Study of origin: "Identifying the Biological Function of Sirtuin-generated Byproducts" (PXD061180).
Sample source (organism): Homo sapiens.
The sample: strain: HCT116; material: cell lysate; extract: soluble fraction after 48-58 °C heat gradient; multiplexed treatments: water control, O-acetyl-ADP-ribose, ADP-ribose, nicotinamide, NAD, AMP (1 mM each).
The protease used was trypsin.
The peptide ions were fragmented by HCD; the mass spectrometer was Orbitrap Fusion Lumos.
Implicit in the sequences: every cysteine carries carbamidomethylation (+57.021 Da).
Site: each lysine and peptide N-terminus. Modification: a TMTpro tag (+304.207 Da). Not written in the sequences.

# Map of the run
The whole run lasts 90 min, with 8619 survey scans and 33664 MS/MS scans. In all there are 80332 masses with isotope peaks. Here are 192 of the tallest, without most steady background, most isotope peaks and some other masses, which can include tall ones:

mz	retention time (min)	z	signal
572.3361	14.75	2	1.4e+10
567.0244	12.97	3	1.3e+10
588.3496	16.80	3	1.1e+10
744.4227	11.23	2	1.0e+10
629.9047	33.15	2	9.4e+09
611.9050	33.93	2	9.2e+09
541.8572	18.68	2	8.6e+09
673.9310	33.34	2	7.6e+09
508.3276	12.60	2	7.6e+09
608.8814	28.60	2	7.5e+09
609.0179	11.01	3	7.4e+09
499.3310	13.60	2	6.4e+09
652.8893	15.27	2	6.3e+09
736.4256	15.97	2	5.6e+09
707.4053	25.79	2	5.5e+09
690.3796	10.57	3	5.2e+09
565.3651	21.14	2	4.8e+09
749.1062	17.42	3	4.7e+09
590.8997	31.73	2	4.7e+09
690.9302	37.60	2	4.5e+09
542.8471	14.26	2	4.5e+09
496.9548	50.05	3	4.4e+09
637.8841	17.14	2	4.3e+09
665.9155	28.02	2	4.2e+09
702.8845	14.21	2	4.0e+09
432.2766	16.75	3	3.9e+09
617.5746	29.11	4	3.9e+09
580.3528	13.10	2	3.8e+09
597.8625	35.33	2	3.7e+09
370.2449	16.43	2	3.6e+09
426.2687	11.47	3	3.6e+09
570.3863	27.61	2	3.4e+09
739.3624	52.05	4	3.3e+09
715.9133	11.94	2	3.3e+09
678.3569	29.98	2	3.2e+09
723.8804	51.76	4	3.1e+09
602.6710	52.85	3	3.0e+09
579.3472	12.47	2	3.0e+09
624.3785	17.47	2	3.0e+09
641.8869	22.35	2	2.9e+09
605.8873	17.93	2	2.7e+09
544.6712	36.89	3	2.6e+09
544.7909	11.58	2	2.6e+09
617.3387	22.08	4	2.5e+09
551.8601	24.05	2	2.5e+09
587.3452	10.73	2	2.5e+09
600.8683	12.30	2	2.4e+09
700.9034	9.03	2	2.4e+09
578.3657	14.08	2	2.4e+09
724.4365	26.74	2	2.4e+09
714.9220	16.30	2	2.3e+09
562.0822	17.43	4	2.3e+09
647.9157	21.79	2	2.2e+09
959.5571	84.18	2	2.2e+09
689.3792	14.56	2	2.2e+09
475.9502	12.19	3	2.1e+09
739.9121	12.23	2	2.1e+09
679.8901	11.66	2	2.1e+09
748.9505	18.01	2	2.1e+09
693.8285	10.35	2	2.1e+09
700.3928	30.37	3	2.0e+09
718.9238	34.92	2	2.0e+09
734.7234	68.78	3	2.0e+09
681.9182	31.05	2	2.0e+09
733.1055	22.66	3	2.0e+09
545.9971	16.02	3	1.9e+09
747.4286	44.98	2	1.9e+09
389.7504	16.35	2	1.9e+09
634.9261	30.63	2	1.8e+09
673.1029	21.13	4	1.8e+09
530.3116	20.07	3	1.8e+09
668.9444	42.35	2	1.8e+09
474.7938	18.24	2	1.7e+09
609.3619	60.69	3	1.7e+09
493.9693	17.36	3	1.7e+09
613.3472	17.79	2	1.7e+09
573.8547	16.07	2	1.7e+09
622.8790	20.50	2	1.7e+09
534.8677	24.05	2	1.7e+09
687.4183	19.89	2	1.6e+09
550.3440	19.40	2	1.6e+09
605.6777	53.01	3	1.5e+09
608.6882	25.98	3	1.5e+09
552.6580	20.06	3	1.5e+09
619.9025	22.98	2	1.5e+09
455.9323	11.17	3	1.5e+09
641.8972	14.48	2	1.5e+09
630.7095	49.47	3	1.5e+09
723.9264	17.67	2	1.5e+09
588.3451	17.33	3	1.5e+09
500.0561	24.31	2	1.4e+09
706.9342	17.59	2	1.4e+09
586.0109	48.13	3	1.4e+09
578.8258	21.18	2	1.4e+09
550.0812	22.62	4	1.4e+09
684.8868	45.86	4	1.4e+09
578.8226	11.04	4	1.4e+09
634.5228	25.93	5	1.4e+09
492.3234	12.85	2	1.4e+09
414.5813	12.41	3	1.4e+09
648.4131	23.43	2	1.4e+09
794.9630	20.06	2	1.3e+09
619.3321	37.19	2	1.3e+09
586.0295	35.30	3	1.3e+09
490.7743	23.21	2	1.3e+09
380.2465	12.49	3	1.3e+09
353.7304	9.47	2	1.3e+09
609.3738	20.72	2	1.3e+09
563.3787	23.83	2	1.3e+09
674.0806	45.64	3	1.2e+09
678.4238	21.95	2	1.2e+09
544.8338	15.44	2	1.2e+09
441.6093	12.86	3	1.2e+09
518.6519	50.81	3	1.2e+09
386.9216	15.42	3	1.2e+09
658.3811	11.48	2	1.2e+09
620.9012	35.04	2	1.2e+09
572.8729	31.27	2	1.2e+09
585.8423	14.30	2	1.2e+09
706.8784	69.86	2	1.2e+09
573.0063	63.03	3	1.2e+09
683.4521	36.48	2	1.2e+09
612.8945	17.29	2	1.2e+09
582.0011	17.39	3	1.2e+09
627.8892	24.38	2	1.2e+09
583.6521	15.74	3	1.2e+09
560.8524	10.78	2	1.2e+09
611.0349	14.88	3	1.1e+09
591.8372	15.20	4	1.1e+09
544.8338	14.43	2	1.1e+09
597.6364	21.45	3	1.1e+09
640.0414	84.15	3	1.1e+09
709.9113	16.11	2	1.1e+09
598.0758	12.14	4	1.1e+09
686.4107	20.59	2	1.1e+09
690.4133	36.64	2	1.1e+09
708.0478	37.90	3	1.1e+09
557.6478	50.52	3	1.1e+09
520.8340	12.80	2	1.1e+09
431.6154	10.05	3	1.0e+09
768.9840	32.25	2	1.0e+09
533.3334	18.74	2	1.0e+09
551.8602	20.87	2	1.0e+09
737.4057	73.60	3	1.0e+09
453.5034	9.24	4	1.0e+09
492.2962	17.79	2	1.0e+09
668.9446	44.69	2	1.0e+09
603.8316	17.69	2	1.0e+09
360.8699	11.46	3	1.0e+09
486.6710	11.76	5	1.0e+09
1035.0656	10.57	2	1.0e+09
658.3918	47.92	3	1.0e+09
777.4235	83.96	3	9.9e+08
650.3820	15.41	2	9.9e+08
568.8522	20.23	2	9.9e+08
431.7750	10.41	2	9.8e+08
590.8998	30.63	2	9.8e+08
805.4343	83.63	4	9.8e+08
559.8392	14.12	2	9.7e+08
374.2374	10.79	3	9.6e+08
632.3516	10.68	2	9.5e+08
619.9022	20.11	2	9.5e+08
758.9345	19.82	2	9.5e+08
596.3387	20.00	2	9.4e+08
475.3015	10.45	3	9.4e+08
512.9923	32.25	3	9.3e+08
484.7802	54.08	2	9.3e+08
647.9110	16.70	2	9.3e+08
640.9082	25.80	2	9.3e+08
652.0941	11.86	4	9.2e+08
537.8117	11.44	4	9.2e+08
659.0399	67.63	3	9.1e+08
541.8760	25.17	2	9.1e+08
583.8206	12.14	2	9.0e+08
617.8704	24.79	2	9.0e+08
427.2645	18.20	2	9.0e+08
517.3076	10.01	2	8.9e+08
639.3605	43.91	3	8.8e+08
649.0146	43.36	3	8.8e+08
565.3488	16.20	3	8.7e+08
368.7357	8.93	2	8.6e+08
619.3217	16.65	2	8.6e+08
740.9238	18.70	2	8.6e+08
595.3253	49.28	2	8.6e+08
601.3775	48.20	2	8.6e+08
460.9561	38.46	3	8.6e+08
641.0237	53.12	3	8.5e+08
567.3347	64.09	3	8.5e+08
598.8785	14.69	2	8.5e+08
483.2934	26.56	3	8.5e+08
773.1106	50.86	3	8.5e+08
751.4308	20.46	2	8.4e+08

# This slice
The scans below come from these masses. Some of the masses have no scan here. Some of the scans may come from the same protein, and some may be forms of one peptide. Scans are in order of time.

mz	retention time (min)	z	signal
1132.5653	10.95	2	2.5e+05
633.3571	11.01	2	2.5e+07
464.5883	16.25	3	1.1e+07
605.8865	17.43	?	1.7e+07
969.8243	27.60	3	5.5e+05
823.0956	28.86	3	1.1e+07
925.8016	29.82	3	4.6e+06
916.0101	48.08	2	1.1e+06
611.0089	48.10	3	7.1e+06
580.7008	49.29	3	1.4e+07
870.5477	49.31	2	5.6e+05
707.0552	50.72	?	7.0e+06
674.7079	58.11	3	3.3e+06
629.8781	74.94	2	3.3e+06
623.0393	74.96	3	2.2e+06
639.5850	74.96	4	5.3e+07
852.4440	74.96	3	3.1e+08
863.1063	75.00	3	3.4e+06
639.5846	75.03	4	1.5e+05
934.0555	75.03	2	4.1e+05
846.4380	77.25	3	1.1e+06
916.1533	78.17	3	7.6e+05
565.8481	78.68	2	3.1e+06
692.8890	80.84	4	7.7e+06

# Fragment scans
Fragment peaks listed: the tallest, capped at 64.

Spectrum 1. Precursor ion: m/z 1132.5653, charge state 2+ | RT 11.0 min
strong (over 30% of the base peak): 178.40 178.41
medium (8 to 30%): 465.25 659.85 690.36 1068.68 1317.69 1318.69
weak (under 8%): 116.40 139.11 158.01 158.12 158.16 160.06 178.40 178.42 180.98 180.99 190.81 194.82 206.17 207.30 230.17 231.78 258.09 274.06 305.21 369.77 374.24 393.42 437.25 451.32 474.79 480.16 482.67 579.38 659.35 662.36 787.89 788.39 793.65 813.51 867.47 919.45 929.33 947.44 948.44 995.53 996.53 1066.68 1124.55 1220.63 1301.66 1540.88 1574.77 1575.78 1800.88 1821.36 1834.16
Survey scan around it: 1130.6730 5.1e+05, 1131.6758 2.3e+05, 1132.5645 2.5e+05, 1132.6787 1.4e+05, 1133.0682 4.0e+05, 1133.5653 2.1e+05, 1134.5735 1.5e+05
Annotation:
y8 M+1: 1318.69
b1: 465.25
y8: 1317.69
b3: 690.36
b5 M+1: 948.44
y10 M+1: 1575.78
b5: 947.44
a5: 919.45
y10: 1574.77
y4: 867.47
y1: 451.32
cleaved tag: 305.21
y2: 579.38
a3: 662.36
a1: 437.25
y7: 1220.63
y10(2+) M+1: 788.39
y5 M+1: 996.53
y8(2+): 659.35
y5: 995.53
y10(2+): 787.89
First choice: CPQPCPPQQCQQK (0.99)

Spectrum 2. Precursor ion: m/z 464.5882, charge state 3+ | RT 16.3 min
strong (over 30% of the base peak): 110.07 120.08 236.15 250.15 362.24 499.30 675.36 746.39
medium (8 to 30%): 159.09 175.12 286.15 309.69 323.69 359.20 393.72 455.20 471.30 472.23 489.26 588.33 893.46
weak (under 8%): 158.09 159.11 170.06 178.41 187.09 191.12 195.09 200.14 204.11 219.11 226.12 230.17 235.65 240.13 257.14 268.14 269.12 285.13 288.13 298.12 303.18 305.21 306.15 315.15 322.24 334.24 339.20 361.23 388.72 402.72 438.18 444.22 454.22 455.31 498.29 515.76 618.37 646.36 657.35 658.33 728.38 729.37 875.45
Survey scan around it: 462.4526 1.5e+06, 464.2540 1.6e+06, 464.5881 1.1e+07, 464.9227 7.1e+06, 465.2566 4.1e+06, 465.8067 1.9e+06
Annotation:
immonium F: 120.08
b2: 499.30
y6: 746.39
b1: 362.24
y5: 675.36
b2(2+): 250.15
immonium H: 110.07
a2: 471.30
y7: 893.46
y3: 489.26
y1: 175.12
immonium W: 159.09
b3(2+): 323.69
y4: 588.33
y2-NH3: 286.15
b5-H2O(2+): 393.72
y3-NH3: 472.23
b4(2+): 359.20
int WQ: 315.15
y2: 303.18
int FA-CO: 191.12
b5(2+): 402.72
y6-H2O: 728.38
a1: 334.24
y1-NH3: 158.09
cleaved tag: 305.21
int FAS-H2O: 288.13
int FA: 219.11
int HF-CO: 257.14
int FAS: 306.15
y5-H2O: 657.35
int ASVW: 444.22
b3: 646.36
y7-H2O: 875.45
y5-NH3: 658.33
y6-NH3: 729.37
y8(2+): 515.76
int HF: 285.13
a3: 618.37
First choice: GHFASVWQR (0.99)

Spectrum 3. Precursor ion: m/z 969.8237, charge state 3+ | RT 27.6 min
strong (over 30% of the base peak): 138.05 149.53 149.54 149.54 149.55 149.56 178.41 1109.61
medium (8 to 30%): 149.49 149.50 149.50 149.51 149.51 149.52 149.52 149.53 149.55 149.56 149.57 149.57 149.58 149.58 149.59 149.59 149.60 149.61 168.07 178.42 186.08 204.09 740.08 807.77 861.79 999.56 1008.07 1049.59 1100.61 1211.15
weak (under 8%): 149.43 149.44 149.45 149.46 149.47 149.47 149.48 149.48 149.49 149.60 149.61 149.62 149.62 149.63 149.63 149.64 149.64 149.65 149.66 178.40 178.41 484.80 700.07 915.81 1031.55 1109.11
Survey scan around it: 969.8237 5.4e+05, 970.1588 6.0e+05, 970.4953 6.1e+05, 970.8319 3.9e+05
Annotation: no assignments
First choice: unidentified

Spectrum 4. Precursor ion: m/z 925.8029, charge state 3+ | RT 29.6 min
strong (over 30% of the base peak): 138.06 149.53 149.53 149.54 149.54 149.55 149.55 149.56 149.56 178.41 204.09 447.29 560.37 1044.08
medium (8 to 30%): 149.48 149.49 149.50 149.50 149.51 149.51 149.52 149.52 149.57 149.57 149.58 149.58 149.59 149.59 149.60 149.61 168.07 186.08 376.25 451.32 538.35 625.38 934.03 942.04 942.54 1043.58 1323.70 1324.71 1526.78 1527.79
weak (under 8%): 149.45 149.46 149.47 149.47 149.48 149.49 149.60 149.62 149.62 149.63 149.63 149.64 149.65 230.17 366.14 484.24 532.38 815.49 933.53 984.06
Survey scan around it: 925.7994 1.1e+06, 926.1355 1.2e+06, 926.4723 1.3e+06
Annotation:
oxonium HexNAc fragment: 138.06
oxonium HexNAc: 204.09
b3: 560.37
b2: 447.29
oxonium HexNAc-2H2O: 168.07
Y0(2+) M+1: 942.54
oxonium HexNAc-H2O: 186.08
Y1(2+): 1043.58
y2: 538.35
y10 M+1: 1324.71
Y0(2+): 942.04
b1: 376.25
y1: 451.32
y3: 625.38
y10: 1323.70
b6: 815.49
a3: 532.38
oxonium HexHexNAc: 366.14
int PSALD: 484.24
First choice: AAIPSALDTN(HexNAc2Hex3)SSK (0.90)

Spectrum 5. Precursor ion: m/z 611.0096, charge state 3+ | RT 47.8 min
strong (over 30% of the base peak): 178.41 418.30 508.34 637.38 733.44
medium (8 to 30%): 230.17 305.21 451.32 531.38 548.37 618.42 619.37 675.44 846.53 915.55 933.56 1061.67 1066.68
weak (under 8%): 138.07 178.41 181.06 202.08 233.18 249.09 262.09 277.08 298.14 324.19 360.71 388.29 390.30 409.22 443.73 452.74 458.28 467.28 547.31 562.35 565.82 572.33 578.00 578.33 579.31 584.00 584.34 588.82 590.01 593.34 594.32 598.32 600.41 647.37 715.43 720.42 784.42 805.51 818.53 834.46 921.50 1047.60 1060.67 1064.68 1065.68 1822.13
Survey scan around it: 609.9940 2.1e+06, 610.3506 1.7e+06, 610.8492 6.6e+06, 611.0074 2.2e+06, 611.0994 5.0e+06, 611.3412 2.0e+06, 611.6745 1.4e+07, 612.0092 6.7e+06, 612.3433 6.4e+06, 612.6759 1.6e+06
Annotation:
b4: 733.44
y2: 508.34
b1: 418.30
y3: 637.38
b2: 531.38
b5: 846.53
y1: 451.32
b6: 933.56
y3-H2O: 619.37
b6-H2O: 915.55
cleaved tag: 305.21
b3: 618.42
b7: 1047.60
int NM(ox): 262.09
y4-CH4SO: 720.42
a1: 390.30
int M(ox)E: 277.08
y4: 784.42
b4-H2O: 715.43
a5: 818.53
b3-H2O: 600.41
int SN: 202.08
y5-CH4SO: 834.46
int M(ox)E-CO: 249.09
y6-CH4SO: 921.50
First choice: LISDLSNM(ox)EGK (0.99)

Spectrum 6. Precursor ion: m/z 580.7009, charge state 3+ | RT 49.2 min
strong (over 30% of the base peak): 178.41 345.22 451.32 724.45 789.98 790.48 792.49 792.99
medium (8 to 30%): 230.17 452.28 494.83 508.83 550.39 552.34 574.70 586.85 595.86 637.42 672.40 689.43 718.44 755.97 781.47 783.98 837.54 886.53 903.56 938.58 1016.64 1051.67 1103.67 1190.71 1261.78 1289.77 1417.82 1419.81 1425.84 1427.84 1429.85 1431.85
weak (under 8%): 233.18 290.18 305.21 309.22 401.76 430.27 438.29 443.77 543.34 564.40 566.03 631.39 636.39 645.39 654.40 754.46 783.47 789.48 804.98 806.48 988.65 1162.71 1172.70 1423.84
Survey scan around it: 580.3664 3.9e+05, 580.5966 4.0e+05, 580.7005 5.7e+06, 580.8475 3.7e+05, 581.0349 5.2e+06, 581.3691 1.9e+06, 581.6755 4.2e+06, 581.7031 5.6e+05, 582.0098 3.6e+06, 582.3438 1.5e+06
Annotation:
b3(2+): 345.22
y1: 451.32
y4: 724.45
b8(2+): 595.86
y3: 637.42
y2: 550.39
b6(2+): 508.83
y7: 1051.67
y9-H2O: 1261.78
b5(2+): 452.28
b8-H2O(2+): 586.85
b3: 689.43
b7(2+): 552.34
precursor-H2O(3+): 574.70
b9: 1289.77
b8: 1190.71
b3-NH3: 672.40
y5: 837.54
b6: 1016.64
b5: 903.56
y6: 938.58
b5-NH3: 886.53
b7: 1103.67
b9(2+): 645.39
a8: 1162.71
b7-H2O(2+): 543.34
cleaved tag: 305.21
b4(2+): 401.76
b9-H2O(2+): 636.39
y9-H2O(2+): 631.39
a6: 988.65
b5-NH3(2+): 443.77
b8-H2O: 1172.70
First choice: RIDITLSSVK (0.99)

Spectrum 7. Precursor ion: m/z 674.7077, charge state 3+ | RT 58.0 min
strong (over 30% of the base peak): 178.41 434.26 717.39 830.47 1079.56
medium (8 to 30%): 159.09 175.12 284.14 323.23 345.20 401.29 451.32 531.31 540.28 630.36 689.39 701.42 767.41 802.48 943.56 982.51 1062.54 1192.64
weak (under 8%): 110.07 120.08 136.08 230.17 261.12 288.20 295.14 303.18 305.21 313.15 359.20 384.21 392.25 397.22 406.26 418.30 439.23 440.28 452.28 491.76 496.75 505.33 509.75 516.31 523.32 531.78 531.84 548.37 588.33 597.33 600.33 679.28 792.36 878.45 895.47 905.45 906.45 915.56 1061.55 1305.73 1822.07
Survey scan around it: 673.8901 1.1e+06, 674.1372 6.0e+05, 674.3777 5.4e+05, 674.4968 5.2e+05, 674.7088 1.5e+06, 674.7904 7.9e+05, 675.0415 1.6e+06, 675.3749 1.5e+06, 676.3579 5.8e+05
Annotation:
y9: 1079.56
b3: 717.39
b4: 830.47
b1: 434.26
y9(2+): 540.28
y6: 767.41
y8: 982.51
immonium W: 159.09
b2: 531.31
b5: 943.56
y5: 630.36
a3: 689.39
y3: 401.29
y10: 1192.64
a4: 802.48
y1: 175.12
int PW: 284.14
y9-NH3: 1062.54
immonium H: 110.07
y8(2+): 491.76
cleaved tag: 305.21
y6(2+): 384.21
y9-H2O: 1061.55
y4: 516.31
int PSQHND: 679.28
y7: 895.47
int PWL: 397.22
y7-NH3: 878.45
y11: 1305.73
a1: 406.26
y2: 288.20
int PSQ-H2O: 295.14
y7-H2O(2+): 439.23
int PSQ: 313.15
a5: 915.56
First choice: EPWLLPSQHNDIIR (0.99)

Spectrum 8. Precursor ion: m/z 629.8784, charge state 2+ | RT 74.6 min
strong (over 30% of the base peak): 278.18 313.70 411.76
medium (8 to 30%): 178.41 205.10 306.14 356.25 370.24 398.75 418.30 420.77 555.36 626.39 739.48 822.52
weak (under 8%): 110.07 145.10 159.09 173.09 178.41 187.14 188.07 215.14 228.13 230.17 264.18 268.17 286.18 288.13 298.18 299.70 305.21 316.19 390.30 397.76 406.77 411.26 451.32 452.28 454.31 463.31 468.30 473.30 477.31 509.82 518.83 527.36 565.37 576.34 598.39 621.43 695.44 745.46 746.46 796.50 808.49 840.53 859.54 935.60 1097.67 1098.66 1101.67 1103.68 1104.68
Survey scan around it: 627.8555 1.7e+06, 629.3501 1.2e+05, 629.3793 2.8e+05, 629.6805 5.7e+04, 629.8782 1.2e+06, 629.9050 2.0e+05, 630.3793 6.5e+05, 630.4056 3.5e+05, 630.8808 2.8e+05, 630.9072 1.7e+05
Annotation:
b5-H2O(2+): 411.76
b4(2+): 370.24
b5(2+): 420.77
y2: 306.14
b2: 555.36
b3: 626.39
b1: 418.30
y1: 205.10
b4: 739.48
b5-H2O: 822.52
b5: 840.53
b7-H2O(2+): 518.83
int LT: 215.14
int LT-CO: 187.14
immonium H: 110.07
int ALT-H2O: 268.17
immonium W: 159.09
b6-H2O(2+): 468.30
a1: 390.30
a2: 527.36
cleaved tag: 305.21
b6-H2O: 935.60
b6(2+): 477.31
int ALT: 286.18
int TIT-H2O: 298.18
int TIT: 316.19
y2-H2O: 288.13
First choice: IHALTITW (0.99)

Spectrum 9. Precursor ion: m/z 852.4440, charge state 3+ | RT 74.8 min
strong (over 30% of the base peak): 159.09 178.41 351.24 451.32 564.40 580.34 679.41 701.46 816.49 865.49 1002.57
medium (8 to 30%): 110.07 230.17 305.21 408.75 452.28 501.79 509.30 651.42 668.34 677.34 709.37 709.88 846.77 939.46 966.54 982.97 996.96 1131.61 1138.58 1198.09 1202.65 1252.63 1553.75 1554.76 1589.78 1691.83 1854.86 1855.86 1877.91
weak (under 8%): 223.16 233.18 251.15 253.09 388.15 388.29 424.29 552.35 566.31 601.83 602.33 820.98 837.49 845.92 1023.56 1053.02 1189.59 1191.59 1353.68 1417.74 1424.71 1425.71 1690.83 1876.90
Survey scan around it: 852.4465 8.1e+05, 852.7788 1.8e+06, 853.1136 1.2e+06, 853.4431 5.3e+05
Annotation:
y1: 451.32
b4: 679.41
y2: 564.40
y3: 701.46
b3: 580.34
b5: 865.49
y4: 816.49
immonium W: 159.09
y3(2+): 351.24
y5: 1002.57
b1: 452.28
b8: 1138.58
b6: 966.54
immonium H: 110.07
b12 M+1: 1554.76
precursor-NH3(3+): 846.77
cleaved tag: 305.21
b14 M+1: 1855.86
y7: 1202.65
b12: 1553.75
y6: 1131.61
b2: 509.30
y5(2+): 501.79
y12 M+1: 1691.83
y13 M+1: 1877.91
y11: 1589.78
b9: 1252.63
y9(2+) M+1: 709.88
a4: 651.42
b14: 1854.86
y9(2+): 709.37
y4(2+): 408.75
y12: 1690.83
a5: 837.49
b11 M+1: 1425.71
int DH: 253.09
a1: 424.29
a3: 552.35
int TGDN: 388.15
b10: 1353.68
y6(2+): 566.31
b7: 1023.56
b11: 1424.71
y7(2+) M+1: 602.33
int HL-CO: 223.16
y13: 1876.90
y7(2+): 601.83
int HL: 251.15
y12(2+): 845.92
y9: 1417.74
First choice: FGAVWTGDNTAEWDHLK (0.99)

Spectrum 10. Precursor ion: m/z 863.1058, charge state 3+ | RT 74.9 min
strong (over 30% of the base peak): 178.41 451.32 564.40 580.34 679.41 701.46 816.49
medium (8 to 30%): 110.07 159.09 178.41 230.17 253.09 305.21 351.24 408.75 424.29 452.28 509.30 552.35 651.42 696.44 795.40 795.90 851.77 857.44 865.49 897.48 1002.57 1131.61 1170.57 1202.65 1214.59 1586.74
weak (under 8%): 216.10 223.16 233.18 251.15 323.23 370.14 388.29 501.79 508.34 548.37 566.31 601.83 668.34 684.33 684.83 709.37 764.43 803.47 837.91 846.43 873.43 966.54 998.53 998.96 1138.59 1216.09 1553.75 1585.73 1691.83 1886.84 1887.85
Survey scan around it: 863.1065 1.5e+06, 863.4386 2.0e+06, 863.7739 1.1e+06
Against scan 9, this peptide measures about 31.99 Da heavier. The peaks in common include scan 9's y4(2+), y5, y5(2+), y6, y6(2+), y7, y7(2+) and y9(2+). Moved by the same mass: scan 9's b5 to 897.48, b6 to 998.53, b8 to 1170.57, b12 to 1585.73, b14 to 1886.84.
Annotation:
y1: 451.32
b4: 679.41
b3: 580.34
y2: 564.40
y3: 701.46
y4: 816.49
a4: 651.42
immonium H: 110.07
b1: 452.28
y3(2+): 351.24
immonium W: 159.09
b2: 509.30
y5: 1002.57
a1: 424.29
cleaved tag: 305.21
a3: 552.35
b5: 897.48
precursor-NH3(3+): 857.44
b8: 1170.57
y11(2+) M+1: 795.90
y4(2+): 408.75
int DH: 253.09
y7: 1202.65
y6: 1131.61
b12 M+1: 1586.74
y11(2+): 795.40
int HL-CO: 223.16
b14 M+1: 1887.85
y7(2+): 601.83
b6: 998.53
int HL: 251.15
b12: 1585.73
y5(2+): 501.79
int NT: 216.10
b14: 1886.84
y6(2+): 566.31
y9(2+): 709.37
First choice: FGAVW(diox)TGDNTAEWDHLK (0.85); or something unlisted (0.15)

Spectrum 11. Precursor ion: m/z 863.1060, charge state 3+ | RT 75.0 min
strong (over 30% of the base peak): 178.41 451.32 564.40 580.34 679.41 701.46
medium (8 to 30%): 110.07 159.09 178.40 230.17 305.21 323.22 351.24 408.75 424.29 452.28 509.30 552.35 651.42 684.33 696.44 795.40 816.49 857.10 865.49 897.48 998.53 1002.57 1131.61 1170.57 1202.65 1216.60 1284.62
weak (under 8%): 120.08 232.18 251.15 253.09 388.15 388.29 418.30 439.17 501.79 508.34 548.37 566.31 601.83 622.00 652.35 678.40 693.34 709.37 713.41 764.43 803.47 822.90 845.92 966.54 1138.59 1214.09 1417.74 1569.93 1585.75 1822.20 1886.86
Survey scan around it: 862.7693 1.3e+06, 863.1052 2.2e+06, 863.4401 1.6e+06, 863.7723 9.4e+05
Same precursor as scan 10 and at about the same time. Shared peaks include scan 10's y5, y5(2+), y6, y6(2+), y7, y7(2+), y9(2+) and y11(2+).
Annotation:
y1: 451.32
b4: 679.41
b3: 580.34
y2: 564.40
y3: 701.46
a4: 651.42
y3(2+): 351.24
y4: 816.49
b1: 452.28
immonium H: 110.07
immonium W: 159.09
cleaved tag: 305.21
a1: 424.29
y5: 1002.57
b2: 509.30
b5: 897.48
b8: 1170.57
y11(2+): 795.40
a3: 552.35
y7: 1202.65
y4(2+): 408.75
precursor-H2O(3+): 857.10
b6: 998.53
b9: 1284.62
y6: 1131.61
b14: 1886.86
b12: 1585.75
int HL: 251.15
int DH: 253.09
y9(2+): 709.37
y8(2+): 652.35
int WDH: 439.17
y12(2+): 845.92
y5(2+): 501.79
y7(2+): 601.83
immonium F: 120.08
int TGDN: 388.15
y9: 1417.74
y6(2+): 566.31
First choice: FGAVW(diox)TGDNTAEWDHLK (0.90)

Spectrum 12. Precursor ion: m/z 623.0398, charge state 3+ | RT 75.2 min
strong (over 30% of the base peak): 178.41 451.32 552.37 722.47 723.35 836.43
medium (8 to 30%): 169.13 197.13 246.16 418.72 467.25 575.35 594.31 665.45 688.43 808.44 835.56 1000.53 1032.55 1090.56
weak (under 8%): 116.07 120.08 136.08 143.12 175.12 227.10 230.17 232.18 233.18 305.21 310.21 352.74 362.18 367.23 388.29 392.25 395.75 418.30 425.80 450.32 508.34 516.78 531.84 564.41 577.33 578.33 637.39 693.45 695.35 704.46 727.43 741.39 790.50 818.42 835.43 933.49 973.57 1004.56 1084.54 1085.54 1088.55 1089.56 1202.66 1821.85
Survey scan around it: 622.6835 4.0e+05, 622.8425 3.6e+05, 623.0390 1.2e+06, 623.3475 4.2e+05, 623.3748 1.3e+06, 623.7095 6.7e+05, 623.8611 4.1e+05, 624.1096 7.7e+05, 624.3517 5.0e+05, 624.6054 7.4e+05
Annotation:
b5: 836.43
b4: 723.35
y1: 451.32
y2: 552.37
y4: 722.47
int PV-CO: 169.13
b7: 1032.55
int PV: 197.13
b3: 594.31
y3: 665.45
y5: 835.56
a5: 808.44
cleaved tag: 305.21
int PVLG: 367.23
int LPV: 310.21
b5-H2O: 818.42
y4-H2O: 704.46
a4: 695.35
b6: 933.49
a7: 1004.56
y4-H2O(2+): 352.74
b9: 1202.66
b1: 392.25
First choice: SSDELPVLGLTK (0.99)

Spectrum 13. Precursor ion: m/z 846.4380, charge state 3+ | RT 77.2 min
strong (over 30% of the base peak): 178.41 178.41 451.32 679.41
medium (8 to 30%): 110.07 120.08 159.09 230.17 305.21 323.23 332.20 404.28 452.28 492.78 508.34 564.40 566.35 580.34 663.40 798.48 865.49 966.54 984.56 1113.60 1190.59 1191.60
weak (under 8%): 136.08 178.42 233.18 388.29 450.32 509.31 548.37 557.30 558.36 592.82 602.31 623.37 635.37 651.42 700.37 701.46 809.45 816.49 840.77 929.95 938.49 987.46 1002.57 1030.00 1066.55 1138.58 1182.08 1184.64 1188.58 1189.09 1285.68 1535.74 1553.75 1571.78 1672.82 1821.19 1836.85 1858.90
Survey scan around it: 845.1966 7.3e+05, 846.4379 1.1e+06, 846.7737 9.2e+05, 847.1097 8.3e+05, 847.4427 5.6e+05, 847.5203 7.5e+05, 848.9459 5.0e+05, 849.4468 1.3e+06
Annotation: no assignments
First choice: no peptide assigned

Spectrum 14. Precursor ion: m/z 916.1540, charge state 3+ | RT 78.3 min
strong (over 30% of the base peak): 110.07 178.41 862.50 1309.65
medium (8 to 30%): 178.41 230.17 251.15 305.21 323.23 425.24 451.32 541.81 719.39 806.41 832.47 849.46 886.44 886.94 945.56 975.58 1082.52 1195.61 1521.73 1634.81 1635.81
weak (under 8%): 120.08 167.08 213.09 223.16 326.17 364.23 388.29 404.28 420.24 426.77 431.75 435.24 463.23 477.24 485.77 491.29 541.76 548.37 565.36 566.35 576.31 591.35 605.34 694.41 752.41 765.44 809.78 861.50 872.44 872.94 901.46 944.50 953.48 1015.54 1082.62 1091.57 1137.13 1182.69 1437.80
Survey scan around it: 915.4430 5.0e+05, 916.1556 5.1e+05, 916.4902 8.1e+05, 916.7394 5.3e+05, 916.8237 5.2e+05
Annotation:
y5: 862.50
immonium H: 110.07
b8: 1309.65
b6: 1082.52
y1: 451.32
b12(2+) M+1: 886.94
y6: 975.58
b7: 1195.61
int LH: 251.15
b10: 1521.73
b11 M+1: 1635.81
cleaved tag: 305.21
b11: 1634.81
b4: 806.41
b12(2+): 886.44
int LH-CO: 223.16
b5: 953.48
immonium F: 120.08
y3: 694.41
y2: 565.36
int LHL: 364.23
int PD: 213.09
y4: 765.44
int PDL: 326.17
y5(2+): 431.75
int PDLH: 463.23
b1: 491.29
b2: 605.34
int PDLHL: 576.31
y10: 1437.80
First choice: WNSNFELNPDLHLPAENK (0.99)

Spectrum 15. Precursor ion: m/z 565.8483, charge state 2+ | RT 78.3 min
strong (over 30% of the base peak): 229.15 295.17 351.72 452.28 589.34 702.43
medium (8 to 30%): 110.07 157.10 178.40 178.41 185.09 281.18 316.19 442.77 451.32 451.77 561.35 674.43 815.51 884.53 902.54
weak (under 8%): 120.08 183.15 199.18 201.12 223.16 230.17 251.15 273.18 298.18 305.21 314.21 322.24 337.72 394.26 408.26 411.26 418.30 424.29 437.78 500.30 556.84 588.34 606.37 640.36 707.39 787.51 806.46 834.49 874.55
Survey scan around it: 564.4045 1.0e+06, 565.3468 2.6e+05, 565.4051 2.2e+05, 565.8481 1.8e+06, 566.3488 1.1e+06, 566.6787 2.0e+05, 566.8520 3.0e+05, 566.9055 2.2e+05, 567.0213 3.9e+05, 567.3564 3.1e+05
Annotation:
b2: 589.34
y2: 229.15
b3: 702.43
b1: 452.28
y3: 316.19
b4: 815.51
b5-H2O(2+): 442.77
a3: 674.43
a2: 561.35
int SP-CO: 157.10
int SP: 185.09
b5-H2O: 884.53
immonium H: 110.07
b5: 902.54
b5(2+): 451.77
a1: 424.29
a4: 787.51
b4(2+): 408.26
a5: 874.55
cleaved tag: 305.21
y3-H2O: 298.18
int IS: 201.12
immonium F: 120.08
int LIS: 314.21
b6(2+): 500.30
int HL: 251.15
precursor-H2O(2+): 556.84
int HL-CO: 223.16
y4-H2O: 411.26
First choice: FHLISPL (0.99)

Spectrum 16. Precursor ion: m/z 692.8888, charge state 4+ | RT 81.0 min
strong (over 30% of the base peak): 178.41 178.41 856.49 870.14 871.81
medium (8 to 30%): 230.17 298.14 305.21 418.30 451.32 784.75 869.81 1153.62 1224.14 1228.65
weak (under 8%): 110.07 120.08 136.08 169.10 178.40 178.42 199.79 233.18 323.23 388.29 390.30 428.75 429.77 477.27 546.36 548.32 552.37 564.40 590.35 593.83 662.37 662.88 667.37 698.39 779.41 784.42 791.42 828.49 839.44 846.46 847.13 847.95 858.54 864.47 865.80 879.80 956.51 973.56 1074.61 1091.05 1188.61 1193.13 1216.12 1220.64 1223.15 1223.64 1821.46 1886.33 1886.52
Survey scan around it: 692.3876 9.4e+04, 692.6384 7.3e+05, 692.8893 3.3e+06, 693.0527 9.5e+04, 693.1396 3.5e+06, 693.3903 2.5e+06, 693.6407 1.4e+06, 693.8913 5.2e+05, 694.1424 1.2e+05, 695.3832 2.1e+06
Annotation: no assignments
First choice: unidentified

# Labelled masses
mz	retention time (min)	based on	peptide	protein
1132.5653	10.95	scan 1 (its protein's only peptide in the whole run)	CPQPCPPQQCQQK	SPRR2A (or a close relative) (rests on one peptide)
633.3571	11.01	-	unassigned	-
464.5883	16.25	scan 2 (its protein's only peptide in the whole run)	GHFASVWQR	ASPH (rests on one peptide)
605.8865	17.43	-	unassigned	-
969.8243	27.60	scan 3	unassigned	-
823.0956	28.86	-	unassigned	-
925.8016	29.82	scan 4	AAIPSALDTN(HexNAc2Hex3)SSK	LGALS3BP
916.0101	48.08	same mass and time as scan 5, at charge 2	LISDLSNM(ox)EGK	NRDC
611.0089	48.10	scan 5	LISDLSNM(ox)EGK	NRDC
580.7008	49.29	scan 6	RIDITLSSVK	LGALS3BP
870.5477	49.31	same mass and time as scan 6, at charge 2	RIDITLSSVK	LGALS3BP
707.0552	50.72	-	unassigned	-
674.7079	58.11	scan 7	EPWLLPSQHNDIIR	GANAB
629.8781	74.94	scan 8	IHALTITW	NRDC
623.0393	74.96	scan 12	SSDELPVLGLTK	LGALS3BP
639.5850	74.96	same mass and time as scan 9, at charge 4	FGAVWTGDNTAEWDHLK	GANAB
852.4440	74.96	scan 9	FGAVWTGDNTAEWDHLK	GANAB
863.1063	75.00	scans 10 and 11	FGAVW(diox)TGDNTAEWDHLK	GANAB
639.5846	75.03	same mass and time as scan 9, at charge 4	FGAVWTGDNTAEWDHLK	GANAB
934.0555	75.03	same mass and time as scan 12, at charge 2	SSDELPVLGLTK	LGALS3BP
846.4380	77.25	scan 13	unassigned	-
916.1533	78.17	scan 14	WNSNFELNPDLHLPAENK	NRDC
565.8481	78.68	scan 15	FHLISPL	NRDC
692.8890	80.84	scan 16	unassigned	-

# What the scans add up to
- Scans 4, 6 and 12: 3 peptides of Galectin-3-binding protein (LGALS3BP, Q08380). These scans cover residues 216-225, 497-508 and 542-554 of its 585 residues.
- Scans 5, 8, 14 and 15: 4 peptides of Nardilysin (NRDC, O43847). These scans cover residues 126-136, 437-444, 644-661 and 708-714 of its 1151 residues.
- Scans 7, 9, 10 and 11: 2 peptides of Neutral alpha-glucosidase AB (GANAB, Q14697). These scans cover residues 611-627 and 685-698 of its 944 residues.